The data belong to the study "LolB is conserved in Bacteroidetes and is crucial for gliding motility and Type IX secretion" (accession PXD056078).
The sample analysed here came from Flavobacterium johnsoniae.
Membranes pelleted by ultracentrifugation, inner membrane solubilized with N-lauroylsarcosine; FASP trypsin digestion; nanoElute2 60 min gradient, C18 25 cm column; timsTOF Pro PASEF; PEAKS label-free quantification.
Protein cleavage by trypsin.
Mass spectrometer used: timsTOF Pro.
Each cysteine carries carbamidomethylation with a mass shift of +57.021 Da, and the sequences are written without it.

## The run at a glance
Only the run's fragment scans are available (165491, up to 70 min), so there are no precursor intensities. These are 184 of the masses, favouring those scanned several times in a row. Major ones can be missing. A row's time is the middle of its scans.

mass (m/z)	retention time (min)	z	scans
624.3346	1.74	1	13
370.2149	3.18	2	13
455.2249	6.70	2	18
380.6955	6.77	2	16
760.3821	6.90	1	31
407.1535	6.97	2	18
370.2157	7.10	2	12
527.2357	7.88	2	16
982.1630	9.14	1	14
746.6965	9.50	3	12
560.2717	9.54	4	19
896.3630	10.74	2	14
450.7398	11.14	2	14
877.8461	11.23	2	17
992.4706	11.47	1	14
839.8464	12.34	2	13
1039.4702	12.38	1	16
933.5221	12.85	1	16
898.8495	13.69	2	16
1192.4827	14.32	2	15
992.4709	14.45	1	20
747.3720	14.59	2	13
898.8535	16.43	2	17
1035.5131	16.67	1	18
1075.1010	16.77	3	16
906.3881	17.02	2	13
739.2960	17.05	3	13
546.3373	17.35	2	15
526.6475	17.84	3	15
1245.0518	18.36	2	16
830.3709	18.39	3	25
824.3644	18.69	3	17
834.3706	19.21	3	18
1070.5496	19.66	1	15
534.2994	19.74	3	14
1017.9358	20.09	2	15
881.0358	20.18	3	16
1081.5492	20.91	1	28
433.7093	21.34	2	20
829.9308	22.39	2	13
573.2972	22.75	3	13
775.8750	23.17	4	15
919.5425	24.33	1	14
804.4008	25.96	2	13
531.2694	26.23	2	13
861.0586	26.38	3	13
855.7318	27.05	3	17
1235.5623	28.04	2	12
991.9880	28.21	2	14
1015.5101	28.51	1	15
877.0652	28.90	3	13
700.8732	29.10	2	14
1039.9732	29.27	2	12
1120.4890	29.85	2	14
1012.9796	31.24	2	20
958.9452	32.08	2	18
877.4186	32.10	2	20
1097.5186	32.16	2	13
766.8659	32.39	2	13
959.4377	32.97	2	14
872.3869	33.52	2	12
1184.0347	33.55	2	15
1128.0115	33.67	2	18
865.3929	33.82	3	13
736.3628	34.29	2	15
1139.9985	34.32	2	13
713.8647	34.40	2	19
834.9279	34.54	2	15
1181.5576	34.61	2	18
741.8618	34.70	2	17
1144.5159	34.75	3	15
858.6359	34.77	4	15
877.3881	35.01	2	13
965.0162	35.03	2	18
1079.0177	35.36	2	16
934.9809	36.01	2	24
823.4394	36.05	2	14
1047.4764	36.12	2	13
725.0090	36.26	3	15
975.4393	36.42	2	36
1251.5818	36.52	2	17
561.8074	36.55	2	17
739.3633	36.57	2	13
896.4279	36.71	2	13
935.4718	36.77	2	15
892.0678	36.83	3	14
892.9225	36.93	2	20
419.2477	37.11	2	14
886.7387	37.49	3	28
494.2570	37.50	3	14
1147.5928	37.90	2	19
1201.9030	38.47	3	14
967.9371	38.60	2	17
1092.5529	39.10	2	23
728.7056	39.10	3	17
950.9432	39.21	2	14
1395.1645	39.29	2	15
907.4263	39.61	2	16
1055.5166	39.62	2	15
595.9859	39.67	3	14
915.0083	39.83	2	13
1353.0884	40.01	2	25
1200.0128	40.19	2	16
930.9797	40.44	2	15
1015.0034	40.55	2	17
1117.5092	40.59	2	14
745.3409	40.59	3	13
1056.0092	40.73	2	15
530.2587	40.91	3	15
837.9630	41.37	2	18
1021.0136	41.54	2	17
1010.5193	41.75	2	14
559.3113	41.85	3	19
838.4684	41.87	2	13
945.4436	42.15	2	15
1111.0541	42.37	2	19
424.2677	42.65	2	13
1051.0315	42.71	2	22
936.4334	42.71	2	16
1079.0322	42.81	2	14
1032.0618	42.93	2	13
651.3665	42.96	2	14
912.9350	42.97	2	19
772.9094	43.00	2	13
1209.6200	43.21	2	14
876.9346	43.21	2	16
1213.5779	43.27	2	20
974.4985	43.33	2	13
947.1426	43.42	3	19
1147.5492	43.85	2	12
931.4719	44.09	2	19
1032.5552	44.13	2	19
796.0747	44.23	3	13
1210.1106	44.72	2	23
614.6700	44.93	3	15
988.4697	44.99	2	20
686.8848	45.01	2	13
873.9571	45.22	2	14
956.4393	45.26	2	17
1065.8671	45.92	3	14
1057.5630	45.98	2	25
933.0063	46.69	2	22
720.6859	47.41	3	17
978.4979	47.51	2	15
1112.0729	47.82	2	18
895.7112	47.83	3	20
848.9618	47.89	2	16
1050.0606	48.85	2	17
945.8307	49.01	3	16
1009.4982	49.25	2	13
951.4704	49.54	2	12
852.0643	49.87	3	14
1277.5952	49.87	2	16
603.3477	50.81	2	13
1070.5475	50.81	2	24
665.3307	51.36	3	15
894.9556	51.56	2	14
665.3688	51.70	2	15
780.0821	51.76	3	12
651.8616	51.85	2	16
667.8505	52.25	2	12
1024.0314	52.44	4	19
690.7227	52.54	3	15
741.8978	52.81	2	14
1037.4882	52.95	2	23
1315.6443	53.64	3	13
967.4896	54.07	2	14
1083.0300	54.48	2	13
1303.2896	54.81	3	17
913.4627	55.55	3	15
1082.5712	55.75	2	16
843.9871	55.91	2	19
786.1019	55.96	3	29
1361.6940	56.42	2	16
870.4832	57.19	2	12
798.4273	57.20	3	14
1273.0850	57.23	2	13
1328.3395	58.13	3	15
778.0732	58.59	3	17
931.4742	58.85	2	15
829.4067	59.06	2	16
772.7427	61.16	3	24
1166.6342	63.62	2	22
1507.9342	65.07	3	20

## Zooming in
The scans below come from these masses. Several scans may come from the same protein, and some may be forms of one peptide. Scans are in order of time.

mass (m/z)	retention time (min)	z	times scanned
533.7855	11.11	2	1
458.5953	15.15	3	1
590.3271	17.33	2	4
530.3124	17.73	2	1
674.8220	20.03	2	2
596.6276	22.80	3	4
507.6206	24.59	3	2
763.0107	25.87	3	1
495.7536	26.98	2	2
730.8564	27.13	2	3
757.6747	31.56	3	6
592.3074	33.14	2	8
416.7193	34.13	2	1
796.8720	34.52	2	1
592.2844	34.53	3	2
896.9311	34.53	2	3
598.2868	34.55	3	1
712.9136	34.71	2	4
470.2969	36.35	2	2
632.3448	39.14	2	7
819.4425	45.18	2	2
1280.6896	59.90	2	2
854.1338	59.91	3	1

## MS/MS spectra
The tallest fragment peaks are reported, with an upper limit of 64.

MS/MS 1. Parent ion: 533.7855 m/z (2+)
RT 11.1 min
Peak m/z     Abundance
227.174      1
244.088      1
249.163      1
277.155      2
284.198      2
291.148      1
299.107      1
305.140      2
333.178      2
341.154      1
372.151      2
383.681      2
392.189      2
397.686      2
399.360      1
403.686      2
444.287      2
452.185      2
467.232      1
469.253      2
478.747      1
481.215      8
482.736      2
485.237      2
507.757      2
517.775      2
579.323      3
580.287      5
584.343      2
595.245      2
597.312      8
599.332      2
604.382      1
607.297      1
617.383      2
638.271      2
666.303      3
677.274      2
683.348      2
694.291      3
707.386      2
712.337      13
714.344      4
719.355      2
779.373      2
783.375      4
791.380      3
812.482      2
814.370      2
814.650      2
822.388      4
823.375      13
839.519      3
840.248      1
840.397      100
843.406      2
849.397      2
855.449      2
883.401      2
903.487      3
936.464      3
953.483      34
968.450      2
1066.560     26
Labelled peaks: y4 469.253, y5 597.312, y6 712.337, y7 783.375, y7++ 392.189, y8 840.397, y9 953.483, b2 227.174, b3 284.198, y5-NH3 580.287, y7-NH3++ 383.681, y8-H2O 822.388, y8-NH3 823.375, y9-NH3 936.464, parent 1066.560, internal-GADQ 372.151
Likeliest peptide: LLGADQHNAK, confident, 99%
Source protein: Multifunctional fusion protein (secDF, Q5I6C2)

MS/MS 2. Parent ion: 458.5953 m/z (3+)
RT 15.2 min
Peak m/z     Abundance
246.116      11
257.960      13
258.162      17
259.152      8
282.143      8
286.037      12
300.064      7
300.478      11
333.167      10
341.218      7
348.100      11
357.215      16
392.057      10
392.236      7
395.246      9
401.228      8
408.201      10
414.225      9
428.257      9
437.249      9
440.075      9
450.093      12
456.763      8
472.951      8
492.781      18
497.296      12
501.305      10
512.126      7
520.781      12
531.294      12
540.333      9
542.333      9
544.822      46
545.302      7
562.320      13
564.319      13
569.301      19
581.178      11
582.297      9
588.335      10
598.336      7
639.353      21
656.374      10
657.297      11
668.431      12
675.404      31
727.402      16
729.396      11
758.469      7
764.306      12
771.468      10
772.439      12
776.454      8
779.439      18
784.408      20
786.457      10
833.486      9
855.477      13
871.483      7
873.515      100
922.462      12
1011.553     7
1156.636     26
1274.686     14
Labelled peaks: y6 675.404, y7 776.454, y8 873.515, y9++ 501.305, y10++ 544.822, b5 598.336, b10 1156.636, y8-H2O++ 428.257, a2 258.162, internal-IKD 357.215
Likeliest peptide: VWSKPTTIKDAK, confident, 98%
Source protein: Multifunctional fusion protein (secDF, Q5I6C2)

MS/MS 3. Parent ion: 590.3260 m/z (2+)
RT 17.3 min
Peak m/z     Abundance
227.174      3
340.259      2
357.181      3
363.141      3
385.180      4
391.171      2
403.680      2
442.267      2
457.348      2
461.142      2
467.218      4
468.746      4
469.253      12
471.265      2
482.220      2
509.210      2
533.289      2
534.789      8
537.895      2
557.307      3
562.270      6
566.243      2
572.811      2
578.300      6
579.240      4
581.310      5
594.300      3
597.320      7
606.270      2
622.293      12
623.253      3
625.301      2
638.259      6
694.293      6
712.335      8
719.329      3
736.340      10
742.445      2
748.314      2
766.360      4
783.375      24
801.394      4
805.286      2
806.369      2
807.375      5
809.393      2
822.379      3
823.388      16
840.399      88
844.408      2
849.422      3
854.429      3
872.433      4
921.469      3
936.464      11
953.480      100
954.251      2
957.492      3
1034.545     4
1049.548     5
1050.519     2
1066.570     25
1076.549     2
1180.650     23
Against scan 1, this peptide measures about 113.08 Da heavier. Shared peaks include scan 1's b2, y4, y5, y6, y7, y8 and y9.
Labelled peaks: y4 469.253, y5 597.320, y6 712.335, y7 783.375, y8 840.399, y9 953.480, y10 1066.570, b2 227.174, b3 340.259, y7-NH3 766.360, y8-H2O 822.379, y9-NH3 936.464, y10-NH3 1049.548
Likeliest peptide: ILLGADQHNAK, confident, 99%
Source protein: Multifunctional fusion protein (secDF, Q5I6C2)

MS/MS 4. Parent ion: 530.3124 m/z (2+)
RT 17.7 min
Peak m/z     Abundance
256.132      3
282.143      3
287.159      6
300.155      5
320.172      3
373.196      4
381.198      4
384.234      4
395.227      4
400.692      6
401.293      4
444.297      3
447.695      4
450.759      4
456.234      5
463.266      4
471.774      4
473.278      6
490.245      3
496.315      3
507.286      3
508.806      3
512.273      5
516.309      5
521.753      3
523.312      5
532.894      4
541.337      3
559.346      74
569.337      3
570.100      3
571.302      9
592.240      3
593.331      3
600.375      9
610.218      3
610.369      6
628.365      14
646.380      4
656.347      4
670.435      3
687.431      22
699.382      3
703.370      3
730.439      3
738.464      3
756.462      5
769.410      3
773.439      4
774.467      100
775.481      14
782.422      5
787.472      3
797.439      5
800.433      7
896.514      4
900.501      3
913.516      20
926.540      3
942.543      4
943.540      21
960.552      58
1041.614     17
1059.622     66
Labelled peaks: y5 559.346, y7 774.467, y8 960.552, b6 699.382, b7 800.433, b8 913.516, y5-H2O 541.337, y7-H2O 756.462, y8-H2O 942.543, y8-H2O++ 471.774, b7-H2O 782.422, parent 1059.622, internal-PTT-H2O 282.143, internal-PTT 300.155
Likeliest peptide: VWSKPTTIK, confident, 99%
Source protein: Multifunctional fusion protein (secDF, Q5I6C2)

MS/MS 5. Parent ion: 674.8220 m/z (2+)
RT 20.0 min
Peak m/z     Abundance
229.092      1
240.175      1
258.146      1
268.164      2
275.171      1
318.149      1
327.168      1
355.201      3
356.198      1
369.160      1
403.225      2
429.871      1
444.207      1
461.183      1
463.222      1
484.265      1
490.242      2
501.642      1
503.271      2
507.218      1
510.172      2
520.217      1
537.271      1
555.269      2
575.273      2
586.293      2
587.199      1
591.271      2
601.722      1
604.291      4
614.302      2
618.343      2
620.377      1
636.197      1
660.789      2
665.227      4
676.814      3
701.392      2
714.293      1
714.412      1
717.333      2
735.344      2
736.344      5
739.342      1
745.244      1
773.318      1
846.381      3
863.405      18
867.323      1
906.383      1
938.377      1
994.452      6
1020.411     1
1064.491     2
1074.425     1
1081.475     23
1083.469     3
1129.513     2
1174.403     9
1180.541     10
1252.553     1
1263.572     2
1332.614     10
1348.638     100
Labelled peaks: y3 275.171, y4 403.225, y7 735.344, y8 863.405, y9 994.452, y10 1081.475, y11 1180.541, b3 268.164, b4 355.201, b6 614.302, y3-NH3 258.146, y6-H2O 586.293, y7-H2O 717.333, y8-NH3 846.381, a3 240.175, parent 1348.638, internal-VSM 318.149, internal-QMNS 461.183
Likeliest peptide: PAVSMQMNSQGAK, confident, 99%
Source protein: Multifunctional fusion protein (secDF, Q5I6C2)

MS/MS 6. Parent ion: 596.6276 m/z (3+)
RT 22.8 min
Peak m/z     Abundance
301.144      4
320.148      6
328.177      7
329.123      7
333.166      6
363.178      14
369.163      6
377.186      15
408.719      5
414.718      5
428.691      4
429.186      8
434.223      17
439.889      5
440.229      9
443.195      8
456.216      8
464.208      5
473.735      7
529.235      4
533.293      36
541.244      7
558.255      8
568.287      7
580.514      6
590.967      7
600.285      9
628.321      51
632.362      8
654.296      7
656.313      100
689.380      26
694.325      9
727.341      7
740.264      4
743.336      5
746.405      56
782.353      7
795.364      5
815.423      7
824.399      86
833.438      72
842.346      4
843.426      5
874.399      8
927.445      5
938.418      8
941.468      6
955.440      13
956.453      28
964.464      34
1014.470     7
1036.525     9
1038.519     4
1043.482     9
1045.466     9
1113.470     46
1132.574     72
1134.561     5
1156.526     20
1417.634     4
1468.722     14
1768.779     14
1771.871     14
Labelled peaks: y4 434.223, y5 533.293, y6 632.362, y7 689.380, y8 746.405, y9 833.438, y10 964.464, y12 1132.574, b3 328.177, b4 443.195, b6 656.313, b7++ 377.186, b8 824.399, b9 955.440, b12 1156.526, y9-H2O 815.423, y10-H2O++ 473.735, b6-NH3++ 320.148, b9-NH3 938.418, b11-H2O++ 541.244, a6 628.321, a9 927.445
Likeliest peptide: GNRDNVPAMSGGVVTDAK, confident, 99%
Source protein: Multifunctional fusion protein (secDF, Q5I6C2)

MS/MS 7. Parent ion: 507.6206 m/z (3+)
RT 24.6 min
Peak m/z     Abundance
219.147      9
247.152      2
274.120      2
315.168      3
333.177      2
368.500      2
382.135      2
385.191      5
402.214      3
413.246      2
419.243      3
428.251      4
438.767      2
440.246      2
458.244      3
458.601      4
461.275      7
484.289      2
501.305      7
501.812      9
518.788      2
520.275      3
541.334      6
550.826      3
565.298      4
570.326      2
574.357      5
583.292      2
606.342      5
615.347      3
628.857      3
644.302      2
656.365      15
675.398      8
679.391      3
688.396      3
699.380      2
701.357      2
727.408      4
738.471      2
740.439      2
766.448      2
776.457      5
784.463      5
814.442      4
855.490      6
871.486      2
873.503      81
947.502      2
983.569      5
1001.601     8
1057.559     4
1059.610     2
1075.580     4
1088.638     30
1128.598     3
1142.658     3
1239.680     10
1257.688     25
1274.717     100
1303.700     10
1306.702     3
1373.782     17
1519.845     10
Against scan 2, this peptide measures about 147.08 Da heavier. The peaks in common include scan 2's y6, y7, y8 and y9++. Moved by the same mass: scan 2's b10 to 1303.700 (b11 here).
Labelled peaks: y3 333.177, y4 461.275, y5 574.357, y6 675.398, y7 776.457, y8 873.503, y9 1001.601, y9++ 501.305, y10 1088.638, y11 1274.717, y12 1373.782, y12+++ 458.601, b8 947.502, b11 1303.700, y3-H2O 315.168, y8-H2O 855.490, y8-H2O++ 428.251, y11-NH3 1257.688, y11-H2O++ 628.857, a2 219.147, internal-WS 274.120, internal-WSK 402.214, internal-PTTIK 541.334, internal-PTTIKD 656.365
Likeliest peptide: FVWSKPTTIKDAK, confident, 99%
Source protein: Multifunctional fusion protein (secDF, Q5I6C2)

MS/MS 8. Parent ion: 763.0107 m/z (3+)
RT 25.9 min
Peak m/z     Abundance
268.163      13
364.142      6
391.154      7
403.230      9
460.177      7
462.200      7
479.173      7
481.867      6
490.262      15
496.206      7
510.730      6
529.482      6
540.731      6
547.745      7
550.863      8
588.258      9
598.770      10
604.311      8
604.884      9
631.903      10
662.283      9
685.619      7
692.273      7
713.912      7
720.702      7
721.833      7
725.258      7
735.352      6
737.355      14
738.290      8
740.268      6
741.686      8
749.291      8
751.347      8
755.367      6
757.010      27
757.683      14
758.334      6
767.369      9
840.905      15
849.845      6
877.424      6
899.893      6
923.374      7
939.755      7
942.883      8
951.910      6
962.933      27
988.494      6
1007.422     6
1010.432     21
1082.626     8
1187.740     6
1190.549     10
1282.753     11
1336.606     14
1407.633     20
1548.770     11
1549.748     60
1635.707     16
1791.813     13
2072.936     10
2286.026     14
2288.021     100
Labelled peaks: y4 403.230, y5 490.262, y6 604.311, y7 735.352, y9 1010.432, y11++ 598.770, y15 1549.748, y16++ 840.905, b4 479.173, b6 738.290, b8++ 462.200, b9++ 510.730, b11 1190.549, b17++ 942.883, y10-NH3++ 540.731, y17-NH3 1791.813, parent-H2O+++ 757.010, internal-PAV 268.163
Likeliest peptide: DTFDQMGKPAVSM(+15.99)QMNSQGAK, possible, 55%; else DTFDQMGKPAVSMQM(+15.99)NSQGAK, possible, 45%
Source protein: Multifunctional fusion protein (secDF, Q5I6C2)

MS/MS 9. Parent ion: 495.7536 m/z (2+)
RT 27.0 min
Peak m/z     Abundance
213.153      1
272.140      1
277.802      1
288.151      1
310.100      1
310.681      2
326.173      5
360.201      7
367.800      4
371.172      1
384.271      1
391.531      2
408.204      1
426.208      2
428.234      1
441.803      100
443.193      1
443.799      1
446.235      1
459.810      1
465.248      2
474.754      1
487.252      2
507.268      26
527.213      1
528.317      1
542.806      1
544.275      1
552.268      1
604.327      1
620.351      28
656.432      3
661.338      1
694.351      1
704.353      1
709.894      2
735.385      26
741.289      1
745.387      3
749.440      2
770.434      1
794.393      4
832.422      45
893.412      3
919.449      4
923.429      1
Labelled peaks: y3 360.201, y4 507.268, y5 620.351, y5++ 310.681, y6 735.385, y7 832.422, y8 919.449, y2-NH3 272.140, y7-NH3++ 408.204, internal-PDI 326.173, internal-PDIFA 544.275
Likeliest peptide: ASPDIFANR, confident, 99%
Source protein: Multifunctional fusion protein (secDF, Q5I6C2)

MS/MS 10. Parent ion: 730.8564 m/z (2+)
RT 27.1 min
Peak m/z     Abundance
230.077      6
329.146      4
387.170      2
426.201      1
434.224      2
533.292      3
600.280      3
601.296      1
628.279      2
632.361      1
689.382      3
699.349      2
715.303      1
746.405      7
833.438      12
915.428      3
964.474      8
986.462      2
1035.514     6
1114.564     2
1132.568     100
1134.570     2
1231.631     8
Compared with scan 6, this peptide measures about 327.16 Da lighter. Recurring here: scan 6's y4, y5, y6, y7, y8, y9, y10 and y12. Shifted by that mass: that scan's b6 to 329.146 (b3 here), b9 to 628.279 (b6 here).
Labelled peaks: y4 434.224, y5 533.292, y6 632.361, y7 689.382, y8 746.405, y9 833.438, y10 964.474, y11 1035.514, y12 1132.568, y13 1231.631, b2 230.077, b3 329.146, b4 426.201, b6 628.279, b7 715.303, y12-H2O 1114.564, a6 600.280, internal-PAMS 387.170
Likeliest peptide: DNVPAMSGGVVTDAK, confident, 99%
Source protein: Multifunctional fusion protein (secDF, Q5I6C2)

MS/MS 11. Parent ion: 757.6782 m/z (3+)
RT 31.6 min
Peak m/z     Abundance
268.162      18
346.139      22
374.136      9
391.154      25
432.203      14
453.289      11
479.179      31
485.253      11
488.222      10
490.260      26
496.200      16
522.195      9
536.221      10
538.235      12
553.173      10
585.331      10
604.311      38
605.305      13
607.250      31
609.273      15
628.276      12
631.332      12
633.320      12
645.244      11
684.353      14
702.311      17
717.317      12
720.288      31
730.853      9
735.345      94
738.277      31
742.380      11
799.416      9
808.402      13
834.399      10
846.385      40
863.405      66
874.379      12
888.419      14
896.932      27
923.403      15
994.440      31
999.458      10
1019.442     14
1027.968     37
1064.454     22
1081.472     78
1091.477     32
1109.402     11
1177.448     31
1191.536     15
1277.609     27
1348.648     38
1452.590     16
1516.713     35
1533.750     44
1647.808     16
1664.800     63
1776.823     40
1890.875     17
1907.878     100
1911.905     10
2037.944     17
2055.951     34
Compared with scan 5, this peptide measures about 922.38 Da heavier. The peaks in common include scan 5's y7, y8, y9 and y10.
Labelled peaks: y5 490.260, y6 604.311, y7 735.345, y8 863.405, y8++ 432.203, y9 994.440, y10 1081.472, y13 1348.648, y15 1533.750, y16 1664.800, y17++ 896.932, y18 1907.878, y19++ 1027.968, b4 479.179, b6 738.277, b8 923.403, b10 1091.477, y8-NH3 846.385, y10-NH3 1064.454, y15-NH3 1516.713, y17-NH3++ 888.419, y18-NH3 1890.875, y19-NH3 2037.944, b3-H2O 346.139
Likeliest peptide: DTFDQMGKPAVSMQMNSQGAK, confident, 99%
Source protein: Multifunctional fusion protein (secDF, Q5I6C2)

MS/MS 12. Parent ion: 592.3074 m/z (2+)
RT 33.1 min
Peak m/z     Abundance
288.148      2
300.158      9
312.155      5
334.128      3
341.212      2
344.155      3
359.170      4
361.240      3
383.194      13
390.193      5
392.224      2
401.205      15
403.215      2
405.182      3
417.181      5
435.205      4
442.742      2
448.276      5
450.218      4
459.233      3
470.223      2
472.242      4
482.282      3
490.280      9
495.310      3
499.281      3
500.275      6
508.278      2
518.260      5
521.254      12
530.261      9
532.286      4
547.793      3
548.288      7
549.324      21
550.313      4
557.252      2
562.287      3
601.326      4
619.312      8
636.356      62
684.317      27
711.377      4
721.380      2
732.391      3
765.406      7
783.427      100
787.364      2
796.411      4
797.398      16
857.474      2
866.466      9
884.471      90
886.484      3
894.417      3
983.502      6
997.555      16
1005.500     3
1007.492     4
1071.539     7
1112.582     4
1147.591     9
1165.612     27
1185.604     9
Labelled peaks: y3 361.240, y4 448.276, y5 549.324, y6 636.356, y7 783.427, y8 884.471, y8++ 442.742, y9 997.555, y9++ 499.281, y10 1112.582, b3 300.158, b4 401.205, y7-H2O 765.406, y8-H2O 866.466, y9-H2O++ 490.280, y10-H2O++ 547.793, b4-H2O 383.194, b5-H2O 530.261, internal-TSIT 403.215
Likeliest peptide: ADLTFSTSITK, probable, 90%
Source protein: Multifunctional fusion protein (secDF, Q5I6C2)

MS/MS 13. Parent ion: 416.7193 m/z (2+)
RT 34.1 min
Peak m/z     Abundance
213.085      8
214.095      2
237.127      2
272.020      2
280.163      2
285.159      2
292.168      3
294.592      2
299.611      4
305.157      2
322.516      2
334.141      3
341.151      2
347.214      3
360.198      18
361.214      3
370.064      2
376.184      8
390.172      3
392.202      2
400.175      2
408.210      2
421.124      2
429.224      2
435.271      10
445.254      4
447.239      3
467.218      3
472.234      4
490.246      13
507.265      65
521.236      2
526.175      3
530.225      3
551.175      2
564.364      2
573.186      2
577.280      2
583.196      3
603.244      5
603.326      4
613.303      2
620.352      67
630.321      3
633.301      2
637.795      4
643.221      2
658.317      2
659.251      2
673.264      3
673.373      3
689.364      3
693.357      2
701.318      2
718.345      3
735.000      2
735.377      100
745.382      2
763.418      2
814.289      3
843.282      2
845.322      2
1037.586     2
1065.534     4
Compared with scan 9, the neutral mass is about 158.07 Da lighter. Shared peaks include that scan's y3, y4, y5 and y6.
Labelled peaks: y3 360.198, y4 507.265, y5 620.352, y6 735.377, b2 213.085, b6 658.317, y5-NH3 603.326, y6-NH3 718.345, a6 630.321, internal-DIF 376.184
Likeliest peptide: PDIFANR, confident, 99%
Source protein: Multifunctional fusion protein (secDF, Q5I6C2)

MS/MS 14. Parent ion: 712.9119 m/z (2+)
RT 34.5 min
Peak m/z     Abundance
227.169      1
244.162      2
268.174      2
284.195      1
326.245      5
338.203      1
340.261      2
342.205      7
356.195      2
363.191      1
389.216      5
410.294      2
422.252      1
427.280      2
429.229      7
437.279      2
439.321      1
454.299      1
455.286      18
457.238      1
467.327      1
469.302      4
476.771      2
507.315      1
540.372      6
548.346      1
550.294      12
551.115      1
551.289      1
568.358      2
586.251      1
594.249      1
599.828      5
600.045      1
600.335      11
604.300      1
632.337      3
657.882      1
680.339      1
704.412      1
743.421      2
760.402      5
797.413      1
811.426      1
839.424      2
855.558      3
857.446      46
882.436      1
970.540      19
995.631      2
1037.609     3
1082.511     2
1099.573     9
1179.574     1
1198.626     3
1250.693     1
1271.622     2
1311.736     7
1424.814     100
Labelled peaks: y3 389.216, y5 632.337, y7 760.402, y8 857.446, y8++ 429.229, y9 970.540, y10 1099.573, y10++ 550.294, y11 1198.626, y11++ 599.828, y12 1311.736, b3 326.245, b4 455.286, b12 1250.693, y8-H2O 839.424, y9-H2O++ 476.771, b4-H2O 437.279, parent 1424.814, internal-LVE 342.205
Likeliest peptide: ILVELPGAKDVDR, confident, 99%
Source protein: Multifunctional fusion protein (secDF, Q5I6C2)

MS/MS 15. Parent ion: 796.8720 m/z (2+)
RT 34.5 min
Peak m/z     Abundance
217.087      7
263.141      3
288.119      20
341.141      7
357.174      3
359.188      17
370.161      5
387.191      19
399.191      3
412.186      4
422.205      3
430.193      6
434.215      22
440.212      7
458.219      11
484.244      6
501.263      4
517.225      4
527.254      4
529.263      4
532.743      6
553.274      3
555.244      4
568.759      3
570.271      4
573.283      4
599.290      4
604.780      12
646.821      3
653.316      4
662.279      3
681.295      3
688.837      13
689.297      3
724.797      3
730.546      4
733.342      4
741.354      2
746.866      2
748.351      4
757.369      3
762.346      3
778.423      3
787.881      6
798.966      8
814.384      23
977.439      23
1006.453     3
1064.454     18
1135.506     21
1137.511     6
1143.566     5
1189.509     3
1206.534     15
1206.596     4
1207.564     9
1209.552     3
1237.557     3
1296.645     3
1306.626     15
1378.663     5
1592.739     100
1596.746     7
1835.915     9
Labelled peaks: y4 434.215, y6 757.369, y7 814.384, y8 977.439, y9 1064.454, y9++ 532.743, y10 1135.506, y11 1206.534, y12++ 653.316, y13++ 688.837, b3 288.119, b4 387.191, b5 458.219, b6 529.263, y3-H2O 359.188, y11-NH3 1189.509, b5-H2O 440.212, parent 1592.739
Likeliest peptide: SEAVAASYGWHGAMR, confident, 99%
Source protein: Multifunctional fusion protein (secDF, Q5I6C2)

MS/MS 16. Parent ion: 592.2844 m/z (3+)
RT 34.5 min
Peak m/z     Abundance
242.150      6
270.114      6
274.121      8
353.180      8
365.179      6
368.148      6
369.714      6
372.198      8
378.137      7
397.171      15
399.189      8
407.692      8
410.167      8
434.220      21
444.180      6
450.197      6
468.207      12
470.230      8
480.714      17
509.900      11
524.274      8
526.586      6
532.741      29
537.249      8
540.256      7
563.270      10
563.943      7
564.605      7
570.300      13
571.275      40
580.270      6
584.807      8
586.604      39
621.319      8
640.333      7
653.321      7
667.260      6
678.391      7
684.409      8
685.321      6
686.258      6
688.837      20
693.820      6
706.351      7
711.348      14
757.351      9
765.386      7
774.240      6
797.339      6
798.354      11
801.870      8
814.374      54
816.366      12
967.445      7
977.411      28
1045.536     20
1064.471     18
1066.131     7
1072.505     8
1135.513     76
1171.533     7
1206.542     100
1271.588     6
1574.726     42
Labelled peaks: y4 434.220, y5 571.275, y6 757.351, y7 814.374, y7++ 407.692, y9 1064.471, y9++ 532.741, y10 1135.513, y11 1206.542, y12++ 653.321, y13++ 688.837, y15 1574.726, y16+++ 563.270, b4 399.189, b5 470.230, b7 640.333, y7-NH3 797.339, y8-NH3++ 480.714, a3 242.150, parent-NH3+++ 586.604
Likeliest peptide: SLS(-18.01)EAVAASYGWHGAMR, unlikely, 35%; else S(-18.01)LSEAVAASYGWHGAMR, unlikely, 30%; else SLSE(-18.01)AVAASYGWHGAMR, unlikely, 20%
Source protein: Multifunctional fusion protein (secDF, Q5I6C2)

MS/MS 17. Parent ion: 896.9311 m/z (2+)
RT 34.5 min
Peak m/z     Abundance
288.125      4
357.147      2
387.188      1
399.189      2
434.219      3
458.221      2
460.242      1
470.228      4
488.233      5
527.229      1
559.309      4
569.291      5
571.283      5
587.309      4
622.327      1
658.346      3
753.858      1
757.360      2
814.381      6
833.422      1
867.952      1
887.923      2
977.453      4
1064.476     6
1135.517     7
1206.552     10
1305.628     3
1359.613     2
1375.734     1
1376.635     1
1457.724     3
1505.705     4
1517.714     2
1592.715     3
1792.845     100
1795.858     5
Relative to scan 15, this peptide measures about 200.12 Da heavier. The peaks in common include scan 15's y4, y6, y7, y8, y9, y10 and y11. Shifted by that mass: that scan's b3 to 488.233 (b5 here), b4 to 587.309 (b6 here), b5 to 658.346 (b7 here).
Labelled peaks: y4 434.219, y5 571.283, y6 757.360, y7 814.381, y8 977.453, y9 1064.476, y10 1135.517, y11 1206.552, y12 1305.628, y13 1376.635, y14 1505.705, y15 1592.715, b5 488.233, b6 587.309, b7 658.346, b13 1359.613, b4-H2O 399.189, b5-H2O 470.228, b6-H2O 569.291, a5 460.242, a6 559.309, parent-H2O++ 887.923, parent 1792.845, internal-SEAV 387.188
Likeliest peptide: SLSEAVAASYGWHGAMR, confident, 99%
Source protein: Multifunctional fusion protein (secDF, Q5I6C2)

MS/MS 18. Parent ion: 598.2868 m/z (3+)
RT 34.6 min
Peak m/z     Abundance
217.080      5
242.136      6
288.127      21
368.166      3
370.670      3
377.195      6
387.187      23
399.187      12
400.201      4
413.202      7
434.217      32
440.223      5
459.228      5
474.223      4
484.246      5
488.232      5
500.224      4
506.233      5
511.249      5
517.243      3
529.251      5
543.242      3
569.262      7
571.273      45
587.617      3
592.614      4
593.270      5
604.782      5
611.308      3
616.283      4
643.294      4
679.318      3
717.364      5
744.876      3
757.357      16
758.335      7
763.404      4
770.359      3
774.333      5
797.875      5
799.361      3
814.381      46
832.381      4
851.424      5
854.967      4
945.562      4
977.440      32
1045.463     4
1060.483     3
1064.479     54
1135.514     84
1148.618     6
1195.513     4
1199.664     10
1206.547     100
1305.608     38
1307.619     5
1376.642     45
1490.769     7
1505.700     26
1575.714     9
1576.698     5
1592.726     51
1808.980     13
Same neutral mass as scan 17, in a different charge state and at about the same time. Shared peaks include that scan's y8, y9, y10, y11, y12, y13, y14 and y15.
Labelled peaks: y3 377.195, y4 434.217, y5 571.273, y6 757.357, y7 814.381, y8 977.440, y9 1064.479, y10 1135.514, y11 1206.547, y12 1305.608, y13 1376.642, y14 1505.700, y15 1592.726, b5 488.232, y6-NH3++ 370.670, y15-NH3 1575.714, b4-H2O 399.187, parent-NH3+++ 592.614, internal-SE 217.080, internal-SEAV 387.187
Likeliest peptide: SLSEAVAASYGWHGAMR, confident, 99%
Source protein: Multifunctional fusion protein (secDF, Q5I6C2)

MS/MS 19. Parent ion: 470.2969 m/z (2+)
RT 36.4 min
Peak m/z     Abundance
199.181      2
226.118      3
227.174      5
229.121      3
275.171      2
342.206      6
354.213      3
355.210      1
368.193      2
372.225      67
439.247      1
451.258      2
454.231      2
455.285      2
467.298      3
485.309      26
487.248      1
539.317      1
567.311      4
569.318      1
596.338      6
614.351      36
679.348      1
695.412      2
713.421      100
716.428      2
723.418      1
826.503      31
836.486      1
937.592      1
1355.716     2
Compared with scan 14, the neutral mass is about 485.23 Da lighter. The peaks in common include scan 14's b4. Shifted by that mass: that scan's y7 to 275.171 (y3 here), y8 to 372.225 (y4 here), y9 to 485.309 (y5 here), y10 to 614.351 (y6 here), y12 to 826.503 (y8 here).
Labelled peaks: y3 275.171, y4 372.225, y5 485.309, y6 614.351, y7 713.421, y8 826.503, b2 227.174, b4 455.285, y4-H2O 354.213, y6-H2O 596.338, y7-H2O 695.412, a2 199.181, internal-PGA 226.118
Likeliest peptide: ILVELPGAK, confident, 99%
Source protein: Multifunctional fusion protein (secDF, Q5I6C2)

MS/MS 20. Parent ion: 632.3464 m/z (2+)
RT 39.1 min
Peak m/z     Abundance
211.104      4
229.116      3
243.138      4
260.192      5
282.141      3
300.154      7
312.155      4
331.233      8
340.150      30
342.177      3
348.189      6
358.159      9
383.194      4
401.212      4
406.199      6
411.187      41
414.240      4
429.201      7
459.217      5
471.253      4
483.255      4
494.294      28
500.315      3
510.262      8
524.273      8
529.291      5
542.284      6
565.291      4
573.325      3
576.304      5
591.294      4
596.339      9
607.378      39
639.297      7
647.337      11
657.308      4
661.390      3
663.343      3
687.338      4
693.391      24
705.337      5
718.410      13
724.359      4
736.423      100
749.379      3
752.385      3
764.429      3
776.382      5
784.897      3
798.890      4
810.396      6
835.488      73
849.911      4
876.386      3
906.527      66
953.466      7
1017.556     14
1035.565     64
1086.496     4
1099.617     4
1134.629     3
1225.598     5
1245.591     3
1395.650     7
Labelled peaks: y2 260.192, y3 331.233, y4 494.294, y5 607.378, y6 736.423, y7 835.488, y8 906.527, y9 1035.565, y10 1134.629, b2 229.116, b3 358.159, b4 429.201, b6 657.308, y6-H2O 718.410, y9-H2O 1017.556, b2-H2O 211.104, b3-H2O 340.150, b4-H2O 411.187, b5-H2O 510.262, b6-H2O 639.297, b7-H2O 752.385, internal-VEA-H2O 282.141, internal-VEA 300.154, internal-LYA 348.189
Likeliest peptide: EVEAVELYALK, confident, 99%
Source protein: Multifunctional fusion protein (secDF, Q5I6C2)

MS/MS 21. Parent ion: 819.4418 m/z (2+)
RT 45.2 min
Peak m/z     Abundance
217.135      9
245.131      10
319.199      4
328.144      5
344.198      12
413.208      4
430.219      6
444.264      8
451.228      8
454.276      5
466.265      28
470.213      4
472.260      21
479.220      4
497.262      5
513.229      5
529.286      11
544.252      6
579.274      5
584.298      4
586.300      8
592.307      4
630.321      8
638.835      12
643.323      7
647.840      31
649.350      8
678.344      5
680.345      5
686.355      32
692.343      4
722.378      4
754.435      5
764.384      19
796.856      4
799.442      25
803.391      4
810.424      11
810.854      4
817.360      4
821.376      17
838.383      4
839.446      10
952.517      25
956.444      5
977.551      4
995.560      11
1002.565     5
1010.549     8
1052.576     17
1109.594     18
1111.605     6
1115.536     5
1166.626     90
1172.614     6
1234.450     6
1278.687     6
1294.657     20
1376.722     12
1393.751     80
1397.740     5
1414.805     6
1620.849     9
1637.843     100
Labelled peaks: y3 319.199, y4 466.265, y6 686.355, y7 799.442, y9 995.560, y10 1052.576, y11 1109.594, y12 1166.626, y13 1294.657, y13++ 647.840, y14 1393.751, b2 245.131, b3 344.198, b4 472.260, b5 529.286, b6 586.300, b7 643.323, b9 839.446, b10 952.517, b12 1172.614, y9-H2O 977.551, y13-H2O++ 638.835, y14-NH3 1376.722, b8-H2O 722.378, a2 217.135, a4 444.264, parent-H2O++ 810.424
Likeliest peptide: MIVQGGGPVLGYFATK, confident, 99%
Source protein: Multifunctional fusion protein (secDF, Q5I6C2)

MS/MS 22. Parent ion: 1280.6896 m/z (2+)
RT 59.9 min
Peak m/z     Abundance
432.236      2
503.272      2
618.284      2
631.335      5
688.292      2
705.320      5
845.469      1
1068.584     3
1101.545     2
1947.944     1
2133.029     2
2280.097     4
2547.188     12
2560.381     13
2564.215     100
Labelled peaks: y12 1068.584, b8 845.469, parent 2560.381
Likeliest peptide: GYIAIVLDNIVYSAPGVTSGPIAGGR, possible, 60%; else other, possible, 40%
Source protein: Multifunctional fusion protein (secDF, Q5I6C2), if the peptide is right

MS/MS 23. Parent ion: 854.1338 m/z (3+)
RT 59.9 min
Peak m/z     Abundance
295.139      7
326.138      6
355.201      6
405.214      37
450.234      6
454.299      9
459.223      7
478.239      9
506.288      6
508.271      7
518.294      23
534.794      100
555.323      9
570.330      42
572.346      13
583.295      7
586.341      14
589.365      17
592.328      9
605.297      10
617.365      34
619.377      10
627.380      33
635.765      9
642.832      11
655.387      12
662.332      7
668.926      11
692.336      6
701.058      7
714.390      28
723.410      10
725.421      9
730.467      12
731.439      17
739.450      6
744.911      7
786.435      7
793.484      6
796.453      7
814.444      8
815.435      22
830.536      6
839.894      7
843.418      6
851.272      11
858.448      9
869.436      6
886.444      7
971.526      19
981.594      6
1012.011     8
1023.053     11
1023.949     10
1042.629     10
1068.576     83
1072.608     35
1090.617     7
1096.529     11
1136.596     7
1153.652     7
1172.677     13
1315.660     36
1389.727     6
Labelled peaks: y6 570.330, y8 714.390, y9 815.435, y11 971.526, y12 1068.576, y12++ 534.794, y15 1389.727, y18++ 858.448, b4 405.214, b5 518.294, b6 617.365, b10 1072.608, b11-H2O 1153.652
Likeliest peptide: GYIAIVLDNIVYSAPGVTSGPIAGGR, probable, 90%
Source protein: Multifunctional fusion protein (secDF, Q5I6C2)

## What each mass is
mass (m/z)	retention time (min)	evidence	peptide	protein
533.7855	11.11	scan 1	LLGADQHNAK	secDF
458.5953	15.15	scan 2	VWSKPTTIKDAK	secDF
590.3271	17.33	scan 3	ILLGADQHNAK	secDF
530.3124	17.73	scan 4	VWSKPTTIK	secDF
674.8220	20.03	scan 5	PAVSMQMNSQGAK	secDF
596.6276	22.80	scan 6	GNRDNVPAMSGGVVTDAK	secDF
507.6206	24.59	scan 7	FVWSKPTTIKDAK	secDF
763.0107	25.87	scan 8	DTFDQMGKPAVSM(+15.99)QMNSQGAK (site uncertain)	secDF
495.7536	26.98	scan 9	ASPDIFANR	secDF
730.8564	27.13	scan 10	DNVPAMSGGVVTDAK	secDF
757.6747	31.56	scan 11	DTFDQMGKPAVSMQMNSQGAK	secDF
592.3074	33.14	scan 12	ADLTFSTSITK	secDF
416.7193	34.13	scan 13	PDIFANR	secDF
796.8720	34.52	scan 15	SEAVAASYGWHGAMR	secDF
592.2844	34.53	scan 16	SLS(-18.01)EAVAASYGWHGAMR (site uncertain)	secDF
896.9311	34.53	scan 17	SLSEAVAASYGWHGAMR	secDF
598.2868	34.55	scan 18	SLSEAVAASYGWHGAMR	secDF
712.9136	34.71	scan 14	ILVELPGAKDVDR	secDF
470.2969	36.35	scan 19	ILVELPGAK	secDF
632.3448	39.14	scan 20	EVEAVELYALK	secDF
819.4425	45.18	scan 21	MIVQGGGPVLGYFATK	secDF
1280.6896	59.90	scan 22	GYIAIVLDNIVYSAPGVTSGPIAGGR (uncertain)	secDF, if the peptide is right
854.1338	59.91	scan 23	GYIAIVLDNIVYSAPGVTSGPIAGGR	secDF

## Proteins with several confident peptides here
- Scans 1, 2, 3, 4, 5, 6, 7, 8, 9, 10, 11, 12, 13, 14, 15, 16, 17, 18, 19, 20, 21 and 23: 19 peptides of Multifunctional fusion protein (secDF, Q5I6C2). These scans cover residues 146-154, 213-225, 301-316, 332-355, 358-407, 421-446, 577-593 and 651-661 of its 991 residues. Scan 22 may belong here too.